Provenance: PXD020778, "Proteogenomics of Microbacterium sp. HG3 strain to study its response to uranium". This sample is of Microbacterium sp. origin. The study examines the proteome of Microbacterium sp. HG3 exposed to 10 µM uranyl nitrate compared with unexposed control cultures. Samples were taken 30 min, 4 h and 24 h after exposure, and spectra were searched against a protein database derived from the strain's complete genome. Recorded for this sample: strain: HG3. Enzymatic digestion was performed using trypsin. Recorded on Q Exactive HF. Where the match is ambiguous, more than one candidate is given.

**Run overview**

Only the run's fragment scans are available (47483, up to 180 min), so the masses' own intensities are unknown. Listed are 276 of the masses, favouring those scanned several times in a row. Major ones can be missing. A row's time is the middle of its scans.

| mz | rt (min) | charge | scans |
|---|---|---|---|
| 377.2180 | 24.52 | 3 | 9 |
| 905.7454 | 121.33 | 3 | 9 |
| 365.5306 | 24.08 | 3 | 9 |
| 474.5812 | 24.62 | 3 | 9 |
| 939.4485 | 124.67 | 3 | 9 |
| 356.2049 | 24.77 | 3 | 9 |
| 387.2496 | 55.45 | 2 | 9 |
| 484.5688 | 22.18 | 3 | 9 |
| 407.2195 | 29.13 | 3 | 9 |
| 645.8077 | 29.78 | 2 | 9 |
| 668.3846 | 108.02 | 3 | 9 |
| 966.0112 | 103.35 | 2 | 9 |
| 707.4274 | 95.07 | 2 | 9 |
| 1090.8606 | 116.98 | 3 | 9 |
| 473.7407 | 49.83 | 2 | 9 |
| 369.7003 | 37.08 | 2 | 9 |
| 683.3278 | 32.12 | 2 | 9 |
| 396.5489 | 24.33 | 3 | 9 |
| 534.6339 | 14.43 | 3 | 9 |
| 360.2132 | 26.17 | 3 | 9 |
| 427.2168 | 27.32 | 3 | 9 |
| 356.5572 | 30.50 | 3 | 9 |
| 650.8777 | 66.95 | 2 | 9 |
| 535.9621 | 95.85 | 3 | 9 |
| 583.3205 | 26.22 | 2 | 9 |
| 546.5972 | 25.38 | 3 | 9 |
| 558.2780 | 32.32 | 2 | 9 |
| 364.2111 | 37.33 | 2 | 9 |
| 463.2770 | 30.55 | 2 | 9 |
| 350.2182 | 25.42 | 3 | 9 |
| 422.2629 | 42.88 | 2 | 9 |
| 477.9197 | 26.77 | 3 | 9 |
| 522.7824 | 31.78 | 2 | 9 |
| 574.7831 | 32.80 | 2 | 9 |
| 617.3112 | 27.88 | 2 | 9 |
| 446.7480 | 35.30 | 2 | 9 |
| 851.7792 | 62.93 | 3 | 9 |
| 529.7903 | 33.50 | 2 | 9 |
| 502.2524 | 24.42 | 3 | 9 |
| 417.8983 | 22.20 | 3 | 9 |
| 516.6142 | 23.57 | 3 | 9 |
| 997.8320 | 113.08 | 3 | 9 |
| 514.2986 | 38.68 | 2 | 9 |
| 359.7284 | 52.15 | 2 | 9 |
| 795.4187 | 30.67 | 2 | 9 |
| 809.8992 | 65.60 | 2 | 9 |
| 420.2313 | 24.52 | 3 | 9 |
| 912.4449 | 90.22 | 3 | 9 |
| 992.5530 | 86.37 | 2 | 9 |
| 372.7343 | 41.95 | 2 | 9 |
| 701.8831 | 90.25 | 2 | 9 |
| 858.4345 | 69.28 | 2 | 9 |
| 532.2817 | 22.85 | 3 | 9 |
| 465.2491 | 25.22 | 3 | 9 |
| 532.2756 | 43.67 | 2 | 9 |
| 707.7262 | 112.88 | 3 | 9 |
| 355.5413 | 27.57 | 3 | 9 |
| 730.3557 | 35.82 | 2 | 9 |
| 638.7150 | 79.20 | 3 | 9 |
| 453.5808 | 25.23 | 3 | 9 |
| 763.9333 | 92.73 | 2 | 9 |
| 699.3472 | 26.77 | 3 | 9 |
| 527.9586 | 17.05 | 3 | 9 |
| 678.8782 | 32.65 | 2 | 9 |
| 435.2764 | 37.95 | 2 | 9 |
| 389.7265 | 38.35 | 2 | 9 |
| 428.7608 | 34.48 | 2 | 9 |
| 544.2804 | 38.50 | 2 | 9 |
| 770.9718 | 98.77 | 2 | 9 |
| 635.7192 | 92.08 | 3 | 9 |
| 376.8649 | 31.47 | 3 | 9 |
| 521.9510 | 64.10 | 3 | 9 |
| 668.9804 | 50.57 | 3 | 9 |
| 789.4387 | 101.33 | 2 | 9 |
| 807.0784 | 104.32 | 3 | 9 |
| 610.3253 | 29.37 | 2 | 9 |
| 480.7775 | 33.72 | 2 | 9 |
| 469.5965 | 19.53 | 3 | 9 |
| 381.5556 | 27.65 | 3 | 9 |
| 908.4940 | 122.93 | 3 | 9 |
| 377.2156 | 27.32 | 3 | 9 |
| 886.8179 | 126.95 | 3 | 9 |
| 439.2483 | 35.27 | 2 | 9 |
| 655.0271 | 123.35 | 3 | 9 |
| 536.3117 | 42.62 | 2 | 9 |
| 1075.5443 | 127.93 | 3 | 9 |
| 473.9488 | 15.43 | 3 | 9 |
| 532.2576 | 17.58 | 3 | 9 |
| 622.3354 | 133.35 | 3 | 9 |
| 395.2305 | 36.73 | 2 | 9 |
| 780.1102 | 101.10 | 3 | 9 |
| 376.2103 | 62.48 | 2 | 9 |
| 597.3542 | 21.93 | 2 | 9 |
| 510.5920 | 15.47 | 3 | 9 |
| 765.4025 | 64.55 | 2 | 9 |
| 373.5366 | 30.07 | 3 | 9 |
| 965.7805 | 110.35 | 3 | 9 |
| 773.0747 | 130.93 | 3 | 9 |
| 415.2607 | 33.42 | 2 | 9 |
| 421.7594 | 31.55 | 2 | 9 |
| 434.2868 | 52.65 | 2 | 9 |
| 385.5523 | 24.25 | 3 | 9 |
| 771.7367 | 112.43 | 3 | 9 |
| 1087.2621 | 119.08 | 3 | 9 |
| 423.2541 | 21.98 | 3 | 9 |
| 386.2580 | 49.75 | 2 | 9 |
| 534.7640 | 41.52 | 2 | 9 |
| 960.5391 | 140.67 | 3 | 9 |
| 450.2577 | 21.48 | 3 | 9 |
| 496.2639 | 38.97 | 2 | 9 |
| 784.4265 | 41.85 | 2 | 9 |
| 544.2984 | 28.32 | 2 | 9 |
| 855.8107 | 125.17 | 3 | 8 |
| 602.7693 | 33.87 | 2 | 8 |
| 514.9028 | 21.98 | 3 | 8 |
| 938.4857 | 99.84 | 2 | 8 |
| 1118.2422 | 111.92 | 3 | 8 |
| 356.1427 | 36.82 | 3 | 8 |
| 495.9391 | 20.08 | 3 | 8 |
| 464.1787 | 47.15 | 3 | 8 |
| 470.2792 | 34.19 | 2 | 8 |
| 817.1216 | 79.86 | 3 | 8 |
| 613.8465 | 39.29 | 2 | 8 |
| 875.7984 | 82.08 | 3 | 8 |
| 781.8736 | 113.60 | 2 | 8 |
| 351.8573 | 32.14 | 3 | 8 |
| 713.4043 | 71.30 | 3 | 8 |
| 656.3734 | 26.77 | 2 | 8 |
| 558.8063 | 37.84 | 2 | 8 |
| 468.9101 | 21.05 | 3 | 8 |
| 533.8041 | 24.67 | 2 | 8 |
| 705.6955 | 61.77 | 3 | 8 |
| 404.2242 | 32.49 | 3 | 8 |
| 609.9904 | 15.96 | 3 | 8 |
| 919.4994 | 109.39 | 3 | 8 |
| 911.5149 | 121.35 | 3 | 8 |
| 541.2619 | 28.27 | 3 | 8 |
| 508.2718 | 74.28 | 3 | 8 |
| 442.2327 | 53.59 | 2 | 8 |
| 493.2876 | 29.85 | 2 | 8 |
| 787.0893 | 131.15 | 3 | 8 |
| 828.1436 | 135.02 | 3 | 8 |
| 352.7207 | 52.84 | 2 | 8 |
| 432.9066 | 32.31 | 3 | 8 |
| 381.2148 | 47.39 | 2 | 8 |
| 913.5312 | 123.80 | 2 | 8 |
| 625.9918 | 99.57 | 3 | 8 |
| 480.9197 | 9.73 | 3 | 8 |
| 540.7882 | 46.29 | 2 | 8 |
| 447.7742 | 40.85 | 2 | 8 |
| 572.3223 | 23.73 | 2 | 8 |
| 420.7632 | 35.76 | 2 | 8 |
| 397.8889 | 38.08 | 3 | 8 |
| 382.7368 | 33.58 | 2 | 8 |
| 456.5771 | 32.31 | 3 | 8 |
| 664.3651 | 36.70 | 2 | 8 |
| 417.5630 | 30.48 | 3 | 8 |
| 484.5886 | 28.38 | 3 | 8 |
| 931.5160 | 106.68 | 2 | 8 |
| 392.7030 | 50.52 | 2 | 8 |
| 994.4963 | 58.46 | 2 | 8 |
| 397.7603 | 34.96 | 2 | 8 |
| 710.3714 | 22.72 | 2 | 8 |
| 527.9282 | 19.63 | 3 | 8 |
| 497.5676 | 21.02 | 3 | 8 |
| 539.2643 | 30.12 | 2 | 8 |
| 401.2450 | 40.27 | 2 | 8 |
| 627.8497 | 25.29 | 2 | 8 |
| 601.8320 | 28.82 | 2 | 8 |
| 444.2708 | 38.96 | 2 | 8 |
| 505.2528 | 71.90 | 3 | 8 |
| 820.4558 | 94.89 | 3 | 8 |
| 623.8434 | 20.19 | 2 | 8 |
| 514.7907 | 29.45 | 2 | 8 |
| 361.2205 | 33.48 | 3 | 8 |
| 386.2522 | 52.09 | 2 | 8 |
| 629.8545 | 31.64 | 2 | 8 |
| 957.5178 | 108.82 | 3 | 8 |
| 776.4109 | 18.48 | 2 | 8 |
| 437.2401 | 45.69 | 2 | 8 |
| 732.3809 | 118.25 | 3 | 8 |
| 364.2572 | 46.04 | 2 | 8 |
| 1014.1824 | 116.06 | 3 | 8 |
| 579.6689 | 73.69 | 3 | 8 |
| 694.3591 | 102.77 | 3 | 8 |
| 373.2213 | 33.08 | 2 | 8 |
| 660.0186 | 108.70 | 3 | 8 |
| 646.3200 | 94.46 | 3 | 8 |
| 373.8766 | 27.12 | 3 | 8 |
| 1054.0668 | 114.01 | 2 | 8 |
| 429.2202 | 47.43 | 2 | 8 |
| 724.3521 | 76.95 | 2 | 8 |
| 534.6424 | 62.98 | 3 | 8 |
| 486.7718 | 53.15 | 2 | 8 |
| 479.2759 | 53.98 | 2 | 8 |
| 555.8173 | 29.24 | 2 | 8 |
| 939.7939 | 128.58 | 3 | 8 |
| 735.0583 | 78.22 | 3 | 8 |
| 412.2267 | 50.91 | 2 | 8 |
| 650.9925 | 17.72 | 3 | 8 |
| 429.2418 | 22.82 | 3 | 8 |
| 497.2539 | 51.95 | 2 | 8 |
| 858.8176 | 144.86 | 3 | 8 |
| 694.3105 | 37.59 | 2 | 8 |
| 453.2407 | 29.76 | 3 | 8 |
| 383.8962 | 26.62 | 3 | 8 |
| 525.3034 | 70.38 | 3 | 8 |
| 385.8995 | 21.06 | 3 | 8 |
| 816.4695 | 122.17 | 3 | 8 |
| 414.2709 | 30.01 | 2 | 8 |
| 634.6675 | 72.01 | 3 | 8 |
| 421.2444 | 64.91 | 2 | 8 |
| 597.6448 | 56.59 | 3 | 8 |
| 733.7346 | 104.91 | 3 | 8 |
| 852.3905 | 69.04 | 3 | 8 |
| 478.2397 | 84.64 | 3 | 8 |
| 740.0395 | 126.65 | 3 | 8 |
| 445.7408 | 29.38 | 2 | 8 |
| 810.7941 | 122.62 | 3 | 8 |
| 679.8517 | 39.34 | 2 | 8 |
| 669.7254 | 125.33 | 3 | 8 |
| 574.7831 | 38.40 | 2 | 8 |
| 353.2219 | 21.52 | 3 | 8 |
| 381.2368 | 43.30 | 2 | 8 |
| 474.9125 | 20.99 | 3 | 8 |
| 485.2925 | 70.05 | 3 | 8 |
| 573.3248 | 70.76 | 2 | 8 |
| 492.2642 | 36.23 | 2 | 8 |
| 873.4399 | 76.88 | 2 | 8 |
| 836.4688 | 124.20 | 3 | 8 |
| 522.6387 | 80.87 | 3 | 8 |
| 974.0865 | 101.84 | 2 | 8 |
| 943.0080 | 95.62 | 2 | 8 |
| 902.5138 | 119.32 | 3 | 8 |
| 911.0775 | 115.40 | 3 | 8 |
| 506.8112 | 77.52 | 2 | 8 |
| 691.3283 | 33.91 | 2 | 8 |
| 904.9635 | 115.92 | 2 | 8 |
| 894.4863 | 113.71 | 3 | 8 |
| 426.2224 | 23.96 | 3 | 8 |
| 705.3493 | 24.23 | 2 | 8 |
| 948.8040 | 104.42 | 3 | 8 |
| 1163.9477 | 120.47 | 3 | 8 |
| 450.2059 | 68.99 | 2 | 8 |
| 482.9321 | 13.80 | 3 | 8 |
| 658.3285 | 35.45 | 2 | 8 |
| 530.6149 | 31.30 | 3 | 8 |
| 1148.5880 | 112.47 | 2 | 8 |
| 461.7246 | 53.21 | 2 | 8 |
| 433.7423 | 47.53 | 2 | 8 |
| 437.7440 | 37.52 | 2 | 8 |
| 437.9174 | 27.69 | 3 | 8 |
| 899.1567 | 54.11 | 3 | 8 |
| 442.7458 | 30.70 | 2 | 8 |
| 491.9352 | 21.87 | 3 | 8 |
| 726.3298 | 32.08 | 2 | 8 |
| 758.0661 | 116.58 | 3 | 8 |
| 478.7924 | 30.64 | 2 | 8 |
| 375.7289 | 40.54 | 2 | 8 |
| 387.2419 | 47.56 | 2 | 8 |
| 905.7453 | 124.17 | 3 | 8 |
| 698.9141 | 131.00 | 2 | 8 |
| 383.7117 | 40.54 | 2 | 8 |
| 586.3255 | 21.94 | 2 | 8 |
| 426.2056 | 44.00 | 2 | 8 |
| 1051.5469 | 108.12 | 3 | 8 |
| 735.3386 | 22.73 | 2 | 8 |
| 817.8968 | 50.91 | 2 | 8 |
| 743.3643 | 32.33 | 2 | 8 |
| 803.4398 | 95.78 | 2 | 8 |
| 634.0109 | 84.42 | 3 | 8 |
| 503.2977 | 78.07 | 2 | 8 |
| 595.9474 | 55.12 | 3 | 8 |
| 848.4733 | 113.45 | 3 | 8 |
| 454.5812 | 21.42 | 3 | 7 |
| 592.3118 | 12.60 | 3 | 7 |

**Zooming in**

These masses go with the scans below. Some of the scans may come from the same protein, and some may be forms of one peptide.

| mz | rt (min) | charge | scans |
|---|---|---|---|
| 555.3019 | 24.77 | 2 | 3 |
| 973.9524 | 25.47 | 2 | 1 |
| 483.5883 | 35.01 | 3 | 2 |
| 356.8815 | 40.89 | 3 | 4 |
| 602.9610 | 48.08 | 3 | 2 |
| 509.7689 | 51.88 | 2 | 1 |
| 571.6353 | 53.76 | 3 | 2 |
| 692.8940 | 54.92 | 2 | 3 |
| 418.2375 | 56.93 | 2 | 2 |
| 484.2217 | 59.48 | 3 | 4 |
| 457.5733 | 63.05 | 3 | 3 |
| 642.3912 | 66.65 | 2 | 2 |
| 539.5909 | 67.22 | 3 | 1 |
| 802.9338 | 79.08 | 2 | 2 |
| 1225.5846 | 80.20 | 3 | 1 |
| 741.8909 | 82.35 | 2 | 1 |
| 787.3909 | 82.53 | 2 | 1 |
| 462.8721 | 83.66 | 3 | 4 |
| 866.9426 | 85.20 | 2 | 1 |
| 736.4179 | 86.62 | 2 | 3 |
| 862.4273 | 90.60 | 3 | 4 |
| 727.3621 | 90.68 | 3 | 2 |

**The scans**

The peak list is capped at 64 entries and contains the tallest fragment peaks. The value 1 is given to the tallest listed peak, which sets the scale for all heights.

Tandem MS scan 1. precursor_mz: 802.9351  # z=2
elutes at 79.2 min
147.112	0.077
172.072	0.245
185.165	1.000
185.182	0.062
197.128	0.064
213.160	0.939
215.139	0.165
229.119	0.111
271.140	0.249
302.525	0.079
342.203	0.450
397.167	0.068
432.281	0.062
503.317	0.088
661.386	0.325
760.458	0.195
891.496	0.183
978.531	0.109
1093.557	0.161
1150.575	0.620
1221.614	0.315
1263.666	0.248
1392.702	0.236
Annotation:
ion	m/z
y1	147.112
y4	432.281
y5	503.317
y7	661.386
y8	760.458
y9	891.496
y10	978.531
y11	1093.557
y12	1150.575
y13	1263.666
y14	1392.702
b2	213.160
b3	342.203
a2	185.165
int TL-H2O	197.128
int TL	215.139
int VE	229.119
Ranked matches: {"IVELGDSMVSAAATLK": 0.99}

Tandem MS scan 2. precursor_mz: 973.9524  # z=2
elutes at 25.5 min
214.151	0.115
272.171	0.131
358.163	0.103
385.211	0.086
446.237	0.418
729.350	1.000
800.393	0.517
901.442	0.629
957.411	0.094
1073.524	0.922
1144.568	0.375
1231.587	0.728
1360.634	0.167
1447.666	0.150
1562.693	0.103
Annotation:
ion	m/z
y2	272.171
y4	446.237
y7	729.350
y8	800.393
y9	901.442
y11	1073.524
y12	1144.568
y13	1231.587
y14	1360.634
y15	1447.666
y16	1562.693
b4	385.211
b10-H2O	957.411
int IED	358.163
Ranked matches: {"AAIEDSESATATAPADSSPR": 0.99}

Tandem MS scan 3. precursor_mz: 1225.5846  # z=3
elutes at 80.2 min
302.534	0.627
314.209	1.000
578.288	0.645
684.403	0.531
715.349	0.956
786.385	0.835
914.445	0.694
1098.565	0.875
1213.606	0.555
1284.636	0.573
Annotation:
ion	m/z
y5	578.288
y6	715.349
y7	786.385
y8	914.445
y10	1098.565
y11	1213.606
y12	1284.636
b3	314.209
Ranked matches: {"TIVADC(cam)QTSLTELQTAQSNAADAADALQAHNTSTR selected as M+1": 0.50}

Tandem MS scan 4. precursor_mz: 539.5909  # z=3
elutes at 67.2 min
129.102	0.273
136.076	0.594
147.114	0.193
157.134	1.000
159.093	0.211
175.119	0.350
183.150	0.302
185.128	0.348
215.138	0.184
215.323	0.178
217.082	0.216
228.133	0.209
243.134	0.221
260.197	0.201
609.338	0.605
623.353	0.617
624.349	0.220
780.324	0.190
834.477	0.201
Annotation: nothing assigned
Ranked matches: no peptide assigned

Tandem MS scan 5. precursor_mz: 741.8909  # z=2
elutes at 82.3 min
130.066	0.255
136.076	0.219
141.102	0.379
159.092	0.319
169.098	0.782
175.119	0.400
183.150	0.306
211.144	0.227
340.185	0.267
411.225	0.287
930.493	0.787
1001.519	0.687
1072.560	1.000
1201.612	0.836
Annotation:
ion	m/z
y1	175.119
y8	930.493
y9	1001.519
y10	1072.560
y11	1201.612
b2	169.098
b4	411.225
a2	141.102
int PL-CO	183.150
int PL	211.144
int PLE	340.185
Ranked matches: {"APLEAAGLDLDELR": 0.90}

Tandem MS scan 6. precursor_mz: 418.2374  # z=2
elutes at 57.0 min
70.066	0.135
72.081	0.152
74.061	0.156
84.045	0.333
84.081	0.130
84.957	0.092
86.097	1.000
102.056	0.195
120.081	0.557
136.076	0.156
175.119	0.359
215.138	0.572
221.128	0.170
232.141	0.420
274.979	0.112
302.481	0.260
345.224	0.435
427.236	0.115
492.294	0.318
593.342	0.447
Annotation:
ion	m/z
y1	175.119
y2	232.141
y3	345.224
y4	492.294
y5	593.342
a1	102.056
a2	215.138
imm. T	74.061
imm. E-H2O	84.045
imm. L/I	86.097
imm. F	120.081
Ranked matches: {"ELTFLGR": 0.90}

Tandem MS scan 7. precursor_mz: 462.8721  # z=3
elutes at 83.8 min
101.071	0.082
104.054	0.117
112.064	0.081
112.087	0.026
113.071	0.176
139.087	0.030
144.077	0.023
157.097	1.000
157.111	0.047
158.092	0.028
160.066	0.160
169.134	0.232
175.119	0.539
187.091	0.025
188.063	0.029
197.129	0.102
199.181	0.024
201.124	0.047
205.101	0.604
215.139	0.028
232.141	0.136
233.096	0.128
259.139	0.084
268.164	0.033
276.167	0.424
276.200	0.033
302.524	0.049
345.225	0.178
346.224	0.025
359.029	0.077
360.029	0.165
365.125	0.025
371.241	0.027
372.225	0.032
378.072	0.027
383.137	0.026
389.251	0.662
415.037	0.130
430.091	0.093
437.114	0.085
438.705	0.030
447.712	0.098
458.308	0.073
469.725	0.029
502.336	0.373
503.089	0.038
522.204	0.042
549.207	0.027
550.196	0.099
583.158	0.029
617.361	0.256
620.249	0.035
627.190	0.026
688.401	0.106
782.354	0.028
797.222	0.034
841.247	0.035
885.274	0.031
Annotation: nothing assigned
Ranked matches: unassigned

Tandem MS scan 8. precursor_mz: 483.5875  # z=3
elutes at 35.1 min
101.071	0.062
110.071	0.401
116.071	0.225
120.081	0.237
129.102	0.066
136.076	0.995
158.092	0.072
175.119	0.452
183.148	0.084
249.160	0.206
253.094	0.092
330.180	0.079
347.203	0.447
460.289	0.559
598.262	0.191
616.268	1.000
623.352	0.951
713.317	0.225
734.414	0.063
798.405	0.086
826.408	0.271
Annotation:
ion	m/z
y1	175.119
y3	347.203
y4	460.289
y5	623.352
b5	616.268
b6	713.317
b7	826.408
y1-NH3	158.092
y3-NH3	330.180
b5-H2O	598.262
imm. Q	101.071
imm. Y	136.076
Ranked matches: {"TRQDDPLYLTAR": 0.99}

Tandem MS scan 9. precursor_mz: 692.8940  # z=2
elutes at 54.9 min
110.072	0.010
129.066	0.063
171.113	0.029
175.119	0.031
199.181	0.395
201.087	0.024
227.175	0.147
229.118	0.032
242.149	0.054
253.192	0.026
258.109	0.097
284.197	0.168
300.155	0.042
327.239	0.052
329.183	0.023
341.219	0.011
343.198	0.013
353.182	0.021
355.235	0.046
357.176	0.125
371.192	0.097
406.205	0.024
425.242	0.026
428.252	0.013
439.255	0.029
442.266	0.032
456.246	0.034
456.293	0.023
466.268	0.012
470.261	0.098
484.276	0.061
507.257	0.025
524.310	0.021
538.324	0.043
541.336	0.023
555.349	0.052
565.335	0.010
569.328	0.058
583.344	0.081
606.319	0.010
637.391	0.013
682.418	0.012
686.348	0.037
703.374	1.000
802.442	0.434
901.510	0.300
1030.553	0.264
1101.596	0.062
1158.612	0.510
Annotation:
ion	m/z
y1	175.119
y4	406.205
y5	507.257
y6	606.319
y7	703.374
y8	802.442
y9	901.510
y10	1030.553
y11	1101.596
y12	1158.612
b2	227.175
b3	284.197
b4	355.235
b5	484.276
b6	583.344
b7	682.418
y7-NH3	686.348
b5-H2O	466.268
b6-H2O	565.335
a2	199.181
a4	327.239
a6	555.349
int GA	129.066
int LG	171.113
int AE	201.087
int EV	229.118
int LGA	242.149
int GAE	258.109
int AEV	300.155
int GAEV	357.176
int LGAE	371.192
int EVVP	425.242
Ranked matches: {"LLGAEVVPVTSGSR": 0.99}

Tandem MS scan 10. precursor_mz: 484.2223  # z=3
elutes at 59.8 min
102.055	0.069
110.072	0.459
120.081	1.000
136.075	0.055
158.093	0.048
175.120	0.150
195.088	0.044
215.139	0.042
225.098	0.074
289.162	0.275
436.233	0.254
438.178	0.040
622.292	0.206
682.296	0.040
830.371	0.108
Annotation:
ion	m/z
y1	175.120
y3	289.162
y4	436.233
y6	622.292
b4	438.178
b6	682.296
y1-NH3	158.093
int HG	195.088
imm. E	102.055
imm. H	110.072
imm. F	120.081
Ranked matches: {"DQHGPFFGEFGGR": 0.99}

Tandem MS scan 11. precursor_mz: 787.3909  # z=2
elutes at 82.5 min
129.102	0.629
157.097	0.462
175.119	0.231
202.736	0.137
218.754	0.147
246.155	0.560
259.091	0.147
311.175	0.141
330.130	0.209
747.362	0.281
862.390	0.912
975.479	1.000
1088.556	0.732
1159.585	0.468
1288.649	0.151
Annotation:
ion	m/z
y1	175.119
y2	246.155
y7	747.362
y8	862.390
y9	975.479
y10	1088.556
y11	1159.585
y12	1288.649
b2	157.097
a2	129.102
int EE	259.091
int EEA	330.130
Ranked matches: {"GVEEALLDTAEAEAR": 0.99}

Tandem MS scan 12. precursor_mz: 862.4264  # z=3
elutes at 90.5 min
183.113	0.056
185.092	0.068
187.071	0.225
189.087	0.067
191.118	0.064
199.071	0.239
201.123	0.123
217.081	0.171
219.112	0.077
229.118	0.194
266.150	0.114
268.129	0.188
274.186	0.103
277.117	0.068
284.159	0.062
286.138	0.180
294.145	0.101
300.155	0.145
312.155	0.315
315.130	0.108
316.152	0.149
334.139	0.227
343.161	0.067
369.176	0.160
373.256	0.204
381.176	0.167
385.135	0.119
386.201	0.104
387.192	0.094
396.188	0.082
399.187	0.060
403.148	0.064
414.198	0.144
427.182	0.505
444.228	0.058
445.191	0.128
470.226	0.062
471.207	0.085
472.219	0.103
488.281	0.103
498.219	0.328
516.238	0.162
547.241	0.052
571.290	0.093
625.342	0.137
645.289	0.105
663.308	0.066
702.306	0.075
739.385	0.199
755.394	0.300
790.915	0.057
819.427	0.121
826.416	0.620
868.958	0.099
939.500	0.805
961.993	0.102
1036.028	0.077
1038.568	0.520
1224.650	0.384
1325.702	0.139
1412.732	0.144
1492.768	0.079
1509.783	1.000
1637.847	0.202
Annotation:
ion	m/z
y2	274.186
y3	373.256
y4	488.281
y5	625.342
y6	739.385
y7	826.416
y8	939.500
y9	1038.568
y10	1224.650
y11	1325.702
y12	1412.732
y13	1509.783
y13²⁺	755.394
y14²⁺	790.915
y15	1637.847
y15²⁺	819.427
y16²⁺	868.958
y18²⁺	961.993
b2	217.081
b4	445.191
b5	516.238
b6	663.308
y13-NH3	1492.768
b2-H2O	199.071
b3-H2O	312.155
b4-H2O	427.182
b5-H2O	498.219
b6-H2O	645.289
b7-H2O	702.306
a2	189.087
int SL-H2O	183.113
int PS	185.092
int DA	187.071
int AF-CO	191.118
int SL	201.123
int AF	219.112
int LD	229.118
int GEV-H2O	268.129
int GEV	286.138
int LDA	300.155
int SLD	316.152
int DAF	334.139
int GEVG	343.161
int PSTW	472.219
int PSTWV	571.290
Ranked matches: {"ESLDAFGEVGAPSTWVLSNHDVVR": 0.99}

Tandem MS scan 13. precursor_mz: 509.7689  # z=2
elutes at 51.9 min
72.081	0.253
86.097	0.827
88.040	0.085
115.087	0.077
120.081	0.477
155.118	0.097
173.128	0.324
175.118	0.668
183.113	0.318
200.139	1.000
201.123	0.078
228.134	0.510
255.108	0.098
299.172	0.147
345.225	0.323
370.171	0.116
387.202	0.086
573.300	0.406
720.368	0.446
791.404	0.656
Annotation:
ion	m/z
y1	175.118
y3	387.202
y5	573.300
y6	720.368
y7	791.404
b2	228.134
b3	299.172
y3-NH3	370.171
a2	200.139
imm. V	72.081
imm. L/I	86.097
imm. D	88.040
imm. F	120.081
Ranked matches: {"NLAFSVPDR": 0.99}

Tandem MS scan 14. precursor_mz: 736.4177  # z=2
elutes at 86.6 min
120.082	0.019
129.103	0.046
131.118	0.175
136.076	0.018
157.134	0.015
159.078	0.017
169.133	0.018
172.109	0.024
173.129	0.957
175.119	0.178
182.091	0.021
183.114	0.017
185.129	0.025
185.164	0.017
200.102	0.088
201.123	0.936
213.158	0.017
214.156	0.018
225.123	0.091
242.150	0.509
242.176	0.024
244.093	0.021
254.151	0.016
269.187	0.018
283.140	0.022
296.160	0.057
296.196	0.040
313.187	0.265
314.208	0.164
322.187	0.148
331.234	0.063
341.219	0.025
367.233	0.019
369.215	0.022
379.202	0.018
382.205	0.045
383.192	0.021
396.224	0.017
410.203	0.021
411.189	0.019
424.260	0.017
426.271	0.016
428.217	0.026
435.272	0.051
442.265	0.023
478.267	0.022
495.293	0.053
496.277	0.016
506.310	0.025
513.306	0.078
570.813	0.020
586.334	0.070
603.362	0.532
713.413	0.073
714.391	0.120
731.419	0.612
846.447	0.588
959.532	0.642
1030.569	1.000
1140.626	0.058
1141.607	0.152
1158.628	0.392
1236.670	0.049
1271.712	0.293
Annotation:
ion	m/z
y1	175.119
y2	322.187
y3	435.272
y4	506.310
y5	603.362
y6	731.419
y7	846.447
y8	959.532
y9	1030.569
y10	1158.628
y11	1271.712
b2	201.123
b3	314.208
b4	442.265
b5	513.306
y5-NH3	586.334
y6-NH3	714.391
y10-H2O	1140.626
y10-NH3	1141.607
y10-H2O²⁺	570.813
b2-H2O	183.114
b3-H2O	296.196
b4-H2O	424.260
b5-H2O	495.293
b5-NH3	496.277
a2	173.129
int AL-CO	157.134
int QA-CO	172.109
int AL	185.129
int VL-CO	185.164
int QA	200.102
int VL	213.158
int LQ-CO	214.156
int LQ	242.150
int DQ	244.093
int LQA	313.187
int VLQ	341.219
int LQAL	426.271
int QALD	428.217
imm. F	120.082
Ranked matches: {"TVLQALDQPALFR": 0.99}

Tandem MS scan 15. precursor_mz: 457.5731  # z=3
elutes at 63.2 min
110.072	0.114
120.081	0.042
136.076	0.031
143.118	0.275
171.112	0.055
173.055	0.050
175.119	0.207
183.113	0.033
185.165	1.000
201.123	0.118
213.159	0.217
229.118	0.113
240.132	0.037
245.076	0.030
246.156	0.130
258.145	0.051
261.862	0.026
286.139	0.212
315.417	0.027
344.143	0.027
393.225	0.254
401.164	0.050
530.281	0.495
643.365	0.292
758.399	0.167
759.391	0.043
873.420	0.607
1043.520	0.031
Annotation:
ion	m/z
y1	175.119
y2	246.156
y3	393.225
y4	530.281
y5	643.365
y6	758.399
y7	873.420
y9	1043.520
b2	213.159
a2	185.165
int GI-CO	143.118
int GI	171.112
int DG	173.055
int LD-CO	201.123
int LD	229.118
int LDG	286.139
int IDD	344.143
int DGID	401.164
imm. H	110.072
imm. F	120.081
Ranked matches: {"VLDGIDDIHFAR": 0.99}

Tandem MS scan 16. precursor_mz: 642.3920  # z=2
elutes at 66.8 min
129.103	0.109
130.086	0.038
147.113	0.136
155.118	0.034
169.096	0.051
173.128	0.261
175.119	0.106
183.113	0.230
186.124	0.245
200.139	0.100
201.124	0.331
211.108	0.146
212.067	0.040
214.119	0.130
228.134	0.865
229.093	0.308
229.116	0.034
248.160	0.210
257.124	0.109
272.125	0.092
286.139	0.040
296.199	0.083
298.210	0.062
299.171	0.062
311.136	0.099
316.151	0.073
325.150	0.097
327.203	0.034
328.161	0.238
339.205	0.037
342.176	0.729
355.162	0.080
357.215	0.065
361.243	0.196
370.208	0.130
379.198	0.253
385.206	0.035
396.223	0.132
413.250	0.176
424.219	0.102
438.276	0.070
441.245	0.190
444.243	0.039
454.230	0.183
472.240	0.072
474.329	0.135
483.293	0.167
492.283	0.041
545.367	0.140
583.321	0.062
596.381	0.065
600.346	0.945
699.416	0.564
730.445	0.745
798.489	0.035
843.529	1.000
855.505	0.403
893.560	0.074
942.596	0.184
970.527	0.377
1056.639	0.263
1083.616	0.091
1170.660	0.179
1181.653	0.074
Annotation:
ion	m/z
y1	147.113
y2	248.160
y3	361.243
y4	474.329
y5	545.367
y7	730.445
y8	843.529
y9	942.596
y10	1056.639
b2	228.134
b3	342.176
b4	441.245
y1-H2O	129.103
y1-NH3	130.086
y7-NH3²⁺	357.215
b2-NH3	211.108
b3-NH3	325.150
b4-NH3	424.219
a2	200.139
a4	413.250
int NV-CO	186.124
int NV	214.119
int NN	229.093
int GQA	257.124
int ALL	298.210
int LGQ	299.171
int NVL	327.203
int NNV	328.161
int LGQA	370.208
Ranked matches: {"INNVLGQALLTK": 0.90}

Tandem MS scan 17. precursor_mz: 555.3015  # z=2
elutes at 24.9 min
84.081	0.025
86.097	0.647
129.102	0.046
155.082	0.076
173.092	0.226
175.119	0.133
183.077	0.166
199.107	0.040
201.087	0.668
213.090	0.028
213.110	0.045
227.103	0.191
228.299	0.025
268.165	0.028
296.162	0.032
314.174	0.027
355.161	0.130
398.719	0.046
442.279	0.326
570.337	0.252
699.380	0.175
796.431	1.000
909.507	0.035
Annotation:
ion	m/z
y1	175.119
y4	442.279
y5	570.337
y6	699.380
y7	796.431
y7²⁺	398.719
y8	909.507
b2	201.087
b3	314.174
b2-H2O	183.077
b3-H2O	296.162
a2	173.092
int PE-CO	199.107
int PE	227.103
int PVA	268.165
int PEQ	355.161
imm. L/I	86.097
Ranked matches: {"EALPEQPVAR": 0.99}

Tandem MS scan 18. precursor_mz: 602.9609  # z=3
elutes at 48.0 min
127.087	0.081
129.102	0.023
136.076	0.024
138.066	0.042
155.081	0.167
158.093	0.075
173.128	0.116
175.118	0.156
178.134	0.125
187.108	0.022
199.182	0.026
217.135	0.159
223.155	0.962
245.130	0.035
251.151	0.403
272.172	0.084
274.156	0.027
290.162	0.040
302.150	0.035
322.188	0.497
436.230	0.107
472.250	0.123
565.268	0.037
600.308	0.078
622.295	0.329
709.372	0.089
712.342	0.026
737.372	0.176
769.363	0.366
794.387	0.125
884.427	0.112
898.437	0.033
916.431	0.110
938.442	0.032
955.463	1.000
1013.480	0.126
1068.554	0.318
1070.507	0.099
Relative to scan 10, this peptide measures about 356.22 Da heavier. Shared peaks include scan 10's y1, y4 and y6. Shifted by that mass: that scan's b4 to 794.387 (b7 here).
Annotation:
ion	m/z
y1	175.118
y4	436.230
y5	565.268
y6	622.295
y7	769.363
y8	916.431
y9	1013.480
y10	1070.507
b4	472.250
b5	600.308
b6	737.372
b7	794.387
y1-NH3	158.093
a2	173.128
a6	709.372
int GPF	302.150
Ranked matches: {"SLRDQHGPFFGEFGGR": 0.99}

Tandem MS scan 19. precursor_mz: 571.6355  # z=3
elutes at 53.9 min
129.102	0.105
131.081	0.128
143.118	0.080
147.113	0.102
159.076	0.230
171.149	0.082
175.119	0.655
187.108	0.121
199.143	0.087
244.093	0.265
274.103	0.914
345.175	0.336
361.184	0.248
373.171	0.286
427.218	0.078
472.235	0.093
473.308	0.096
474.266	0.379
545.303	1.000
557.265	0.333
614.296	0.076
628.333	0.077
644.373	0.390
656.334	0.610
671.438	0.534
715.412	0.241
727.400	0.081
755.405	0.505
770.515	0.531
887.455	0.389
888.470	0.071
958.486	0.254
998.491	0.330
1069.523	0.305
Annotation:
ion	m/z
y1	175.119
y3	361.184
y4	474.266
y5	545.303
y6	644.373
y7	715.412
y9	887.455
y10	958.486
b5	557.265
b6	656.334
b7	755.405
b10	998.491
b11	1069.523
int VV-CO	171.149
int VV	199.143
int AGD	244.093
Ranked matches: {"GRDVEVVAGDAVAIADR": 0.99}
Another precursor seems to contribute: TGDVVVVVNIK, charge 2, m/z 571.84; its peaks: y1 147.113, b2 159.076, b3 274.103, b4 373.171, y4 473.308, y7 770.515

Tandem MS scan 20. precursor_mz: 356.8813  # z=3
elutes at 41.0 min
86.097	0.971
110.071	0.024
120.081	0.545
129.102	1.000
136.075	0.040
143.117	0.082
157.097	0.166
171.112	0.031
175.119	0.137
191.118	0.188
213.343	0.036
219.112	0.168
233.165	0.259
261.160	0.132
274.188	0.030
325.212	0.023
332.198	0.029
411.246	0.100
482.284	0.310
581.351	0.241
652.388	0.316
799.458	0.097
Annotation:
ion	m/z
y1	175.119
y2	274.188
y3	411.246
y4	482.284
y5	581.351
y6	652.388
y7	799.458
b2	157.097
a2	129.102
int AV-CO	143.117
int AV	171.112
int FA-CO	191.118
int FA	219.112
int IF-CO	233.165
int IF	261.160
int IFA	332.198
imm. L/I	86.097
imm. H	110.071
imm. F	120.081
Ranked matches: {"GVIFAVAHVR": 0.99}

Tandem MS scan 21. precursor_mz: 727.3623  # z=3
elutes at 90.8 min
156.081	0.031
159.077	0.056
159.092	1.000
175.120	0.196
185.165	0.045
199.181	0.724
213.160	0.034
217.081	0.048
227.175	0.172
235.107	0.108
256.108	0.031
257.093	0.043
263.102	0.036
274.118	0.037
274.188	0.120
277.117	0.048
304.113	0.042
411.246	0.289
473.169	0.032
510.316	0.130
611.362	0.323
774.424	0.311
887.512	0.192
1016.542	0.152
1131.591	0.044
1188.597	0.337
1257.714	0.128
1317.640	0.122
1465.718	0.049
Annotation:
ion	m/z
y1	175.120
y2	274.188
y3	411.246
y4	510.316
y5	611.362
y6	774.424
y7	887.512
y8	1016.542
y9	1131.591
y10	1188.597
y11	1317.640
b2	227.175
a2	199.181
int TD	217.081
int DF-CO	235.107
int WS-H2O	256.108
int DF	263.102
int WS	274.118
int FE	277.117
int STD	304.113
imm. W	159.092
Ranked matches: {"LLWSTDFEGDELYTVHVR": 0.99}

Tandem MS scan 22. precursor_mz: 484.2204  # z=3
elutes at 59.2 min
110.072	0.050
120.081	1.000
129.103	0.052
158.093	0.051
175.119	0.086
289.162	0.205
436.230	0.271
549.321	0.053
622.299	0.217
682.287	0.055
The same precursor as scan 10. The peaks in common include that scan's y1, y3, y4 and y6.
Annotation:
ion	m/z
y1	175.119
y3	289.162
y4	436.230
y6	622.299
y1-NH3	158.093
imm. H	110.072
imm. F	120.081
Ranked matches: {"DQHGPFFGEFGGR": 0.90}

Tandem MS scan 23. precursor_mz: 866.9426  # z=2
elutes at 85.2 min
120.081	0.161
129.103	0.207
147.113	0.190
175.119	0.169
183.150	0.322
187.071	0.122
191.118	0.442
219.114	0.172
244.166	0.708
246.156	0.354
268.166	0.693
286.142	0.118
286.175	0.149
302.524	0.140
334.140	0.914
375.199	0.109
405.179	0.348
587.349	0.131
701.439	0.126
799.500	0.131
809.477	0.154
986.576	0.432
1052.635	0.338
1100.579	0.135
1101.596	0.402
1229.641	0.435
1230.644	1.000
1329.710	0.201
Annotation:
ion	m/z
y1	175.119
y2	246.156
y3	375.199
y5	587.349
y7	799.500
y11	1229.641
b2	219.114
b3	334.140
b4	405.179
a2	191.118
int DAV	286.142
imm. F	120.081
Ranked matches: {"AFDAVEDGEVIVIEAR": 0.99}

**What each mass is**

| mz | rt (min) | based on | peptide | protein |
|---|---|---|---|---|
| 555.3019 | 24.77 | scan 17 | EALPEQPVAR | - |
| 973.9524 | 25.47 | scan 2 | AAIEDSESATATAPADSSPR | - |
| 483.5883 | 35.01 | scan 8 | TRQDDPLYLTAR | - |
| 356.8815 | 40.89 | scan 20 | GVIFAVAHVR | S9 family peptidase (A0AAJ5SJN0) |
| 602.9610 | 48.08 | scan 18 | SLRDQHGPFFGEFGGR | trpB |
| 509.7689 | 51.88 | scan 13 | NLAFSVPDR | Hemolysin family protein (A0AAJ5V8L1) |
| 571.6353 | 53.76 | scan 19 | GRDVEVVAGDAVAIADR | Uncharacterized protein (A0A4Y4B4S5) |
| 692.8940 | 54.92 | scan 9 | LLGAEVVPVTSGSR | trpB |
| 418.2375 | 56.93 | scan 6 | ELTFLGR | - |
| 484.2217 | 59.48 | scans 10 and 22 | DQHGPFFGEFGGR | trpB |
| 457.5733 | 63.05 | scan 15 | VLDGIDDIHFAR | - |
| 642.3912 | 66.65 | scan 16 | INNVLGQALLTK | trpB |
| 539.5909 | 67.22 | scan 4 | not assigned | - |
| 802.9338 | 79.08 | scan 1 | IVELGDSMVSAAATLK | Uncharacterized protein (A0A4Y4B4S5) |
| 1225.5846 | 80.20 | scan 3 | TIVADC(cam)QTSLTELQTAQSNAADAADALQAHNTSTR selected as M+1 (uncertain) | Uncharacterized protein (A0A4Y4B4S5), if the peptide is right |
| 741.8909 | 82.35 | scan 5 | APLEAAGLDLDELR | - |
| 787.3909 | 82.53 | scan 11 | GVEEALLDTAEAEAR | - |
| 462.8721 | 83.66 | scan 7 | not assigned | - |
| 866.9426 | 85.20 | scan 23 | AFDAVEDGEVIVIEAR | - |
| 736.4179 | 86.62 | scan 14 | TVLQALDQPALFR | - |
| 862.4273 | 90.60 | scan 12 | ESLDAFGEVGAPSTWVLSNHDVVR | - |
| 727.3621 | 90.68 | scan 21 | LLWSTDFEGDELYTVHVR | S9 family peptidase (A0AAJ5SJN0) |

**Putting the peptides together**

- Scans 1 and 19: 2 peptides of Uncharacterized protein (MLI01_16330, A0A4Y4B4S5, Microbacterium maritypicum). These scans cover residues 6-22 and 26-41 of its 437 residues. Scan 3 may belong here too.
- Scans 9, 10, 16, 18 and 22: 4 peptides of Tryptophan synthase beta chain (trpB, A0AAJ5VEG7, Microbacterium maritypicum). These scans cover residues 2-17, 91-102 and 154-167 of its 422 residues.
- Scans 20 and 21: 2 peptides of S9 family peptidase (PWF71_09785, A0AAJ5SJN0, Microbacterium maritypicum). These scans cover residues 152-169 and 492-501 of its 699 residues.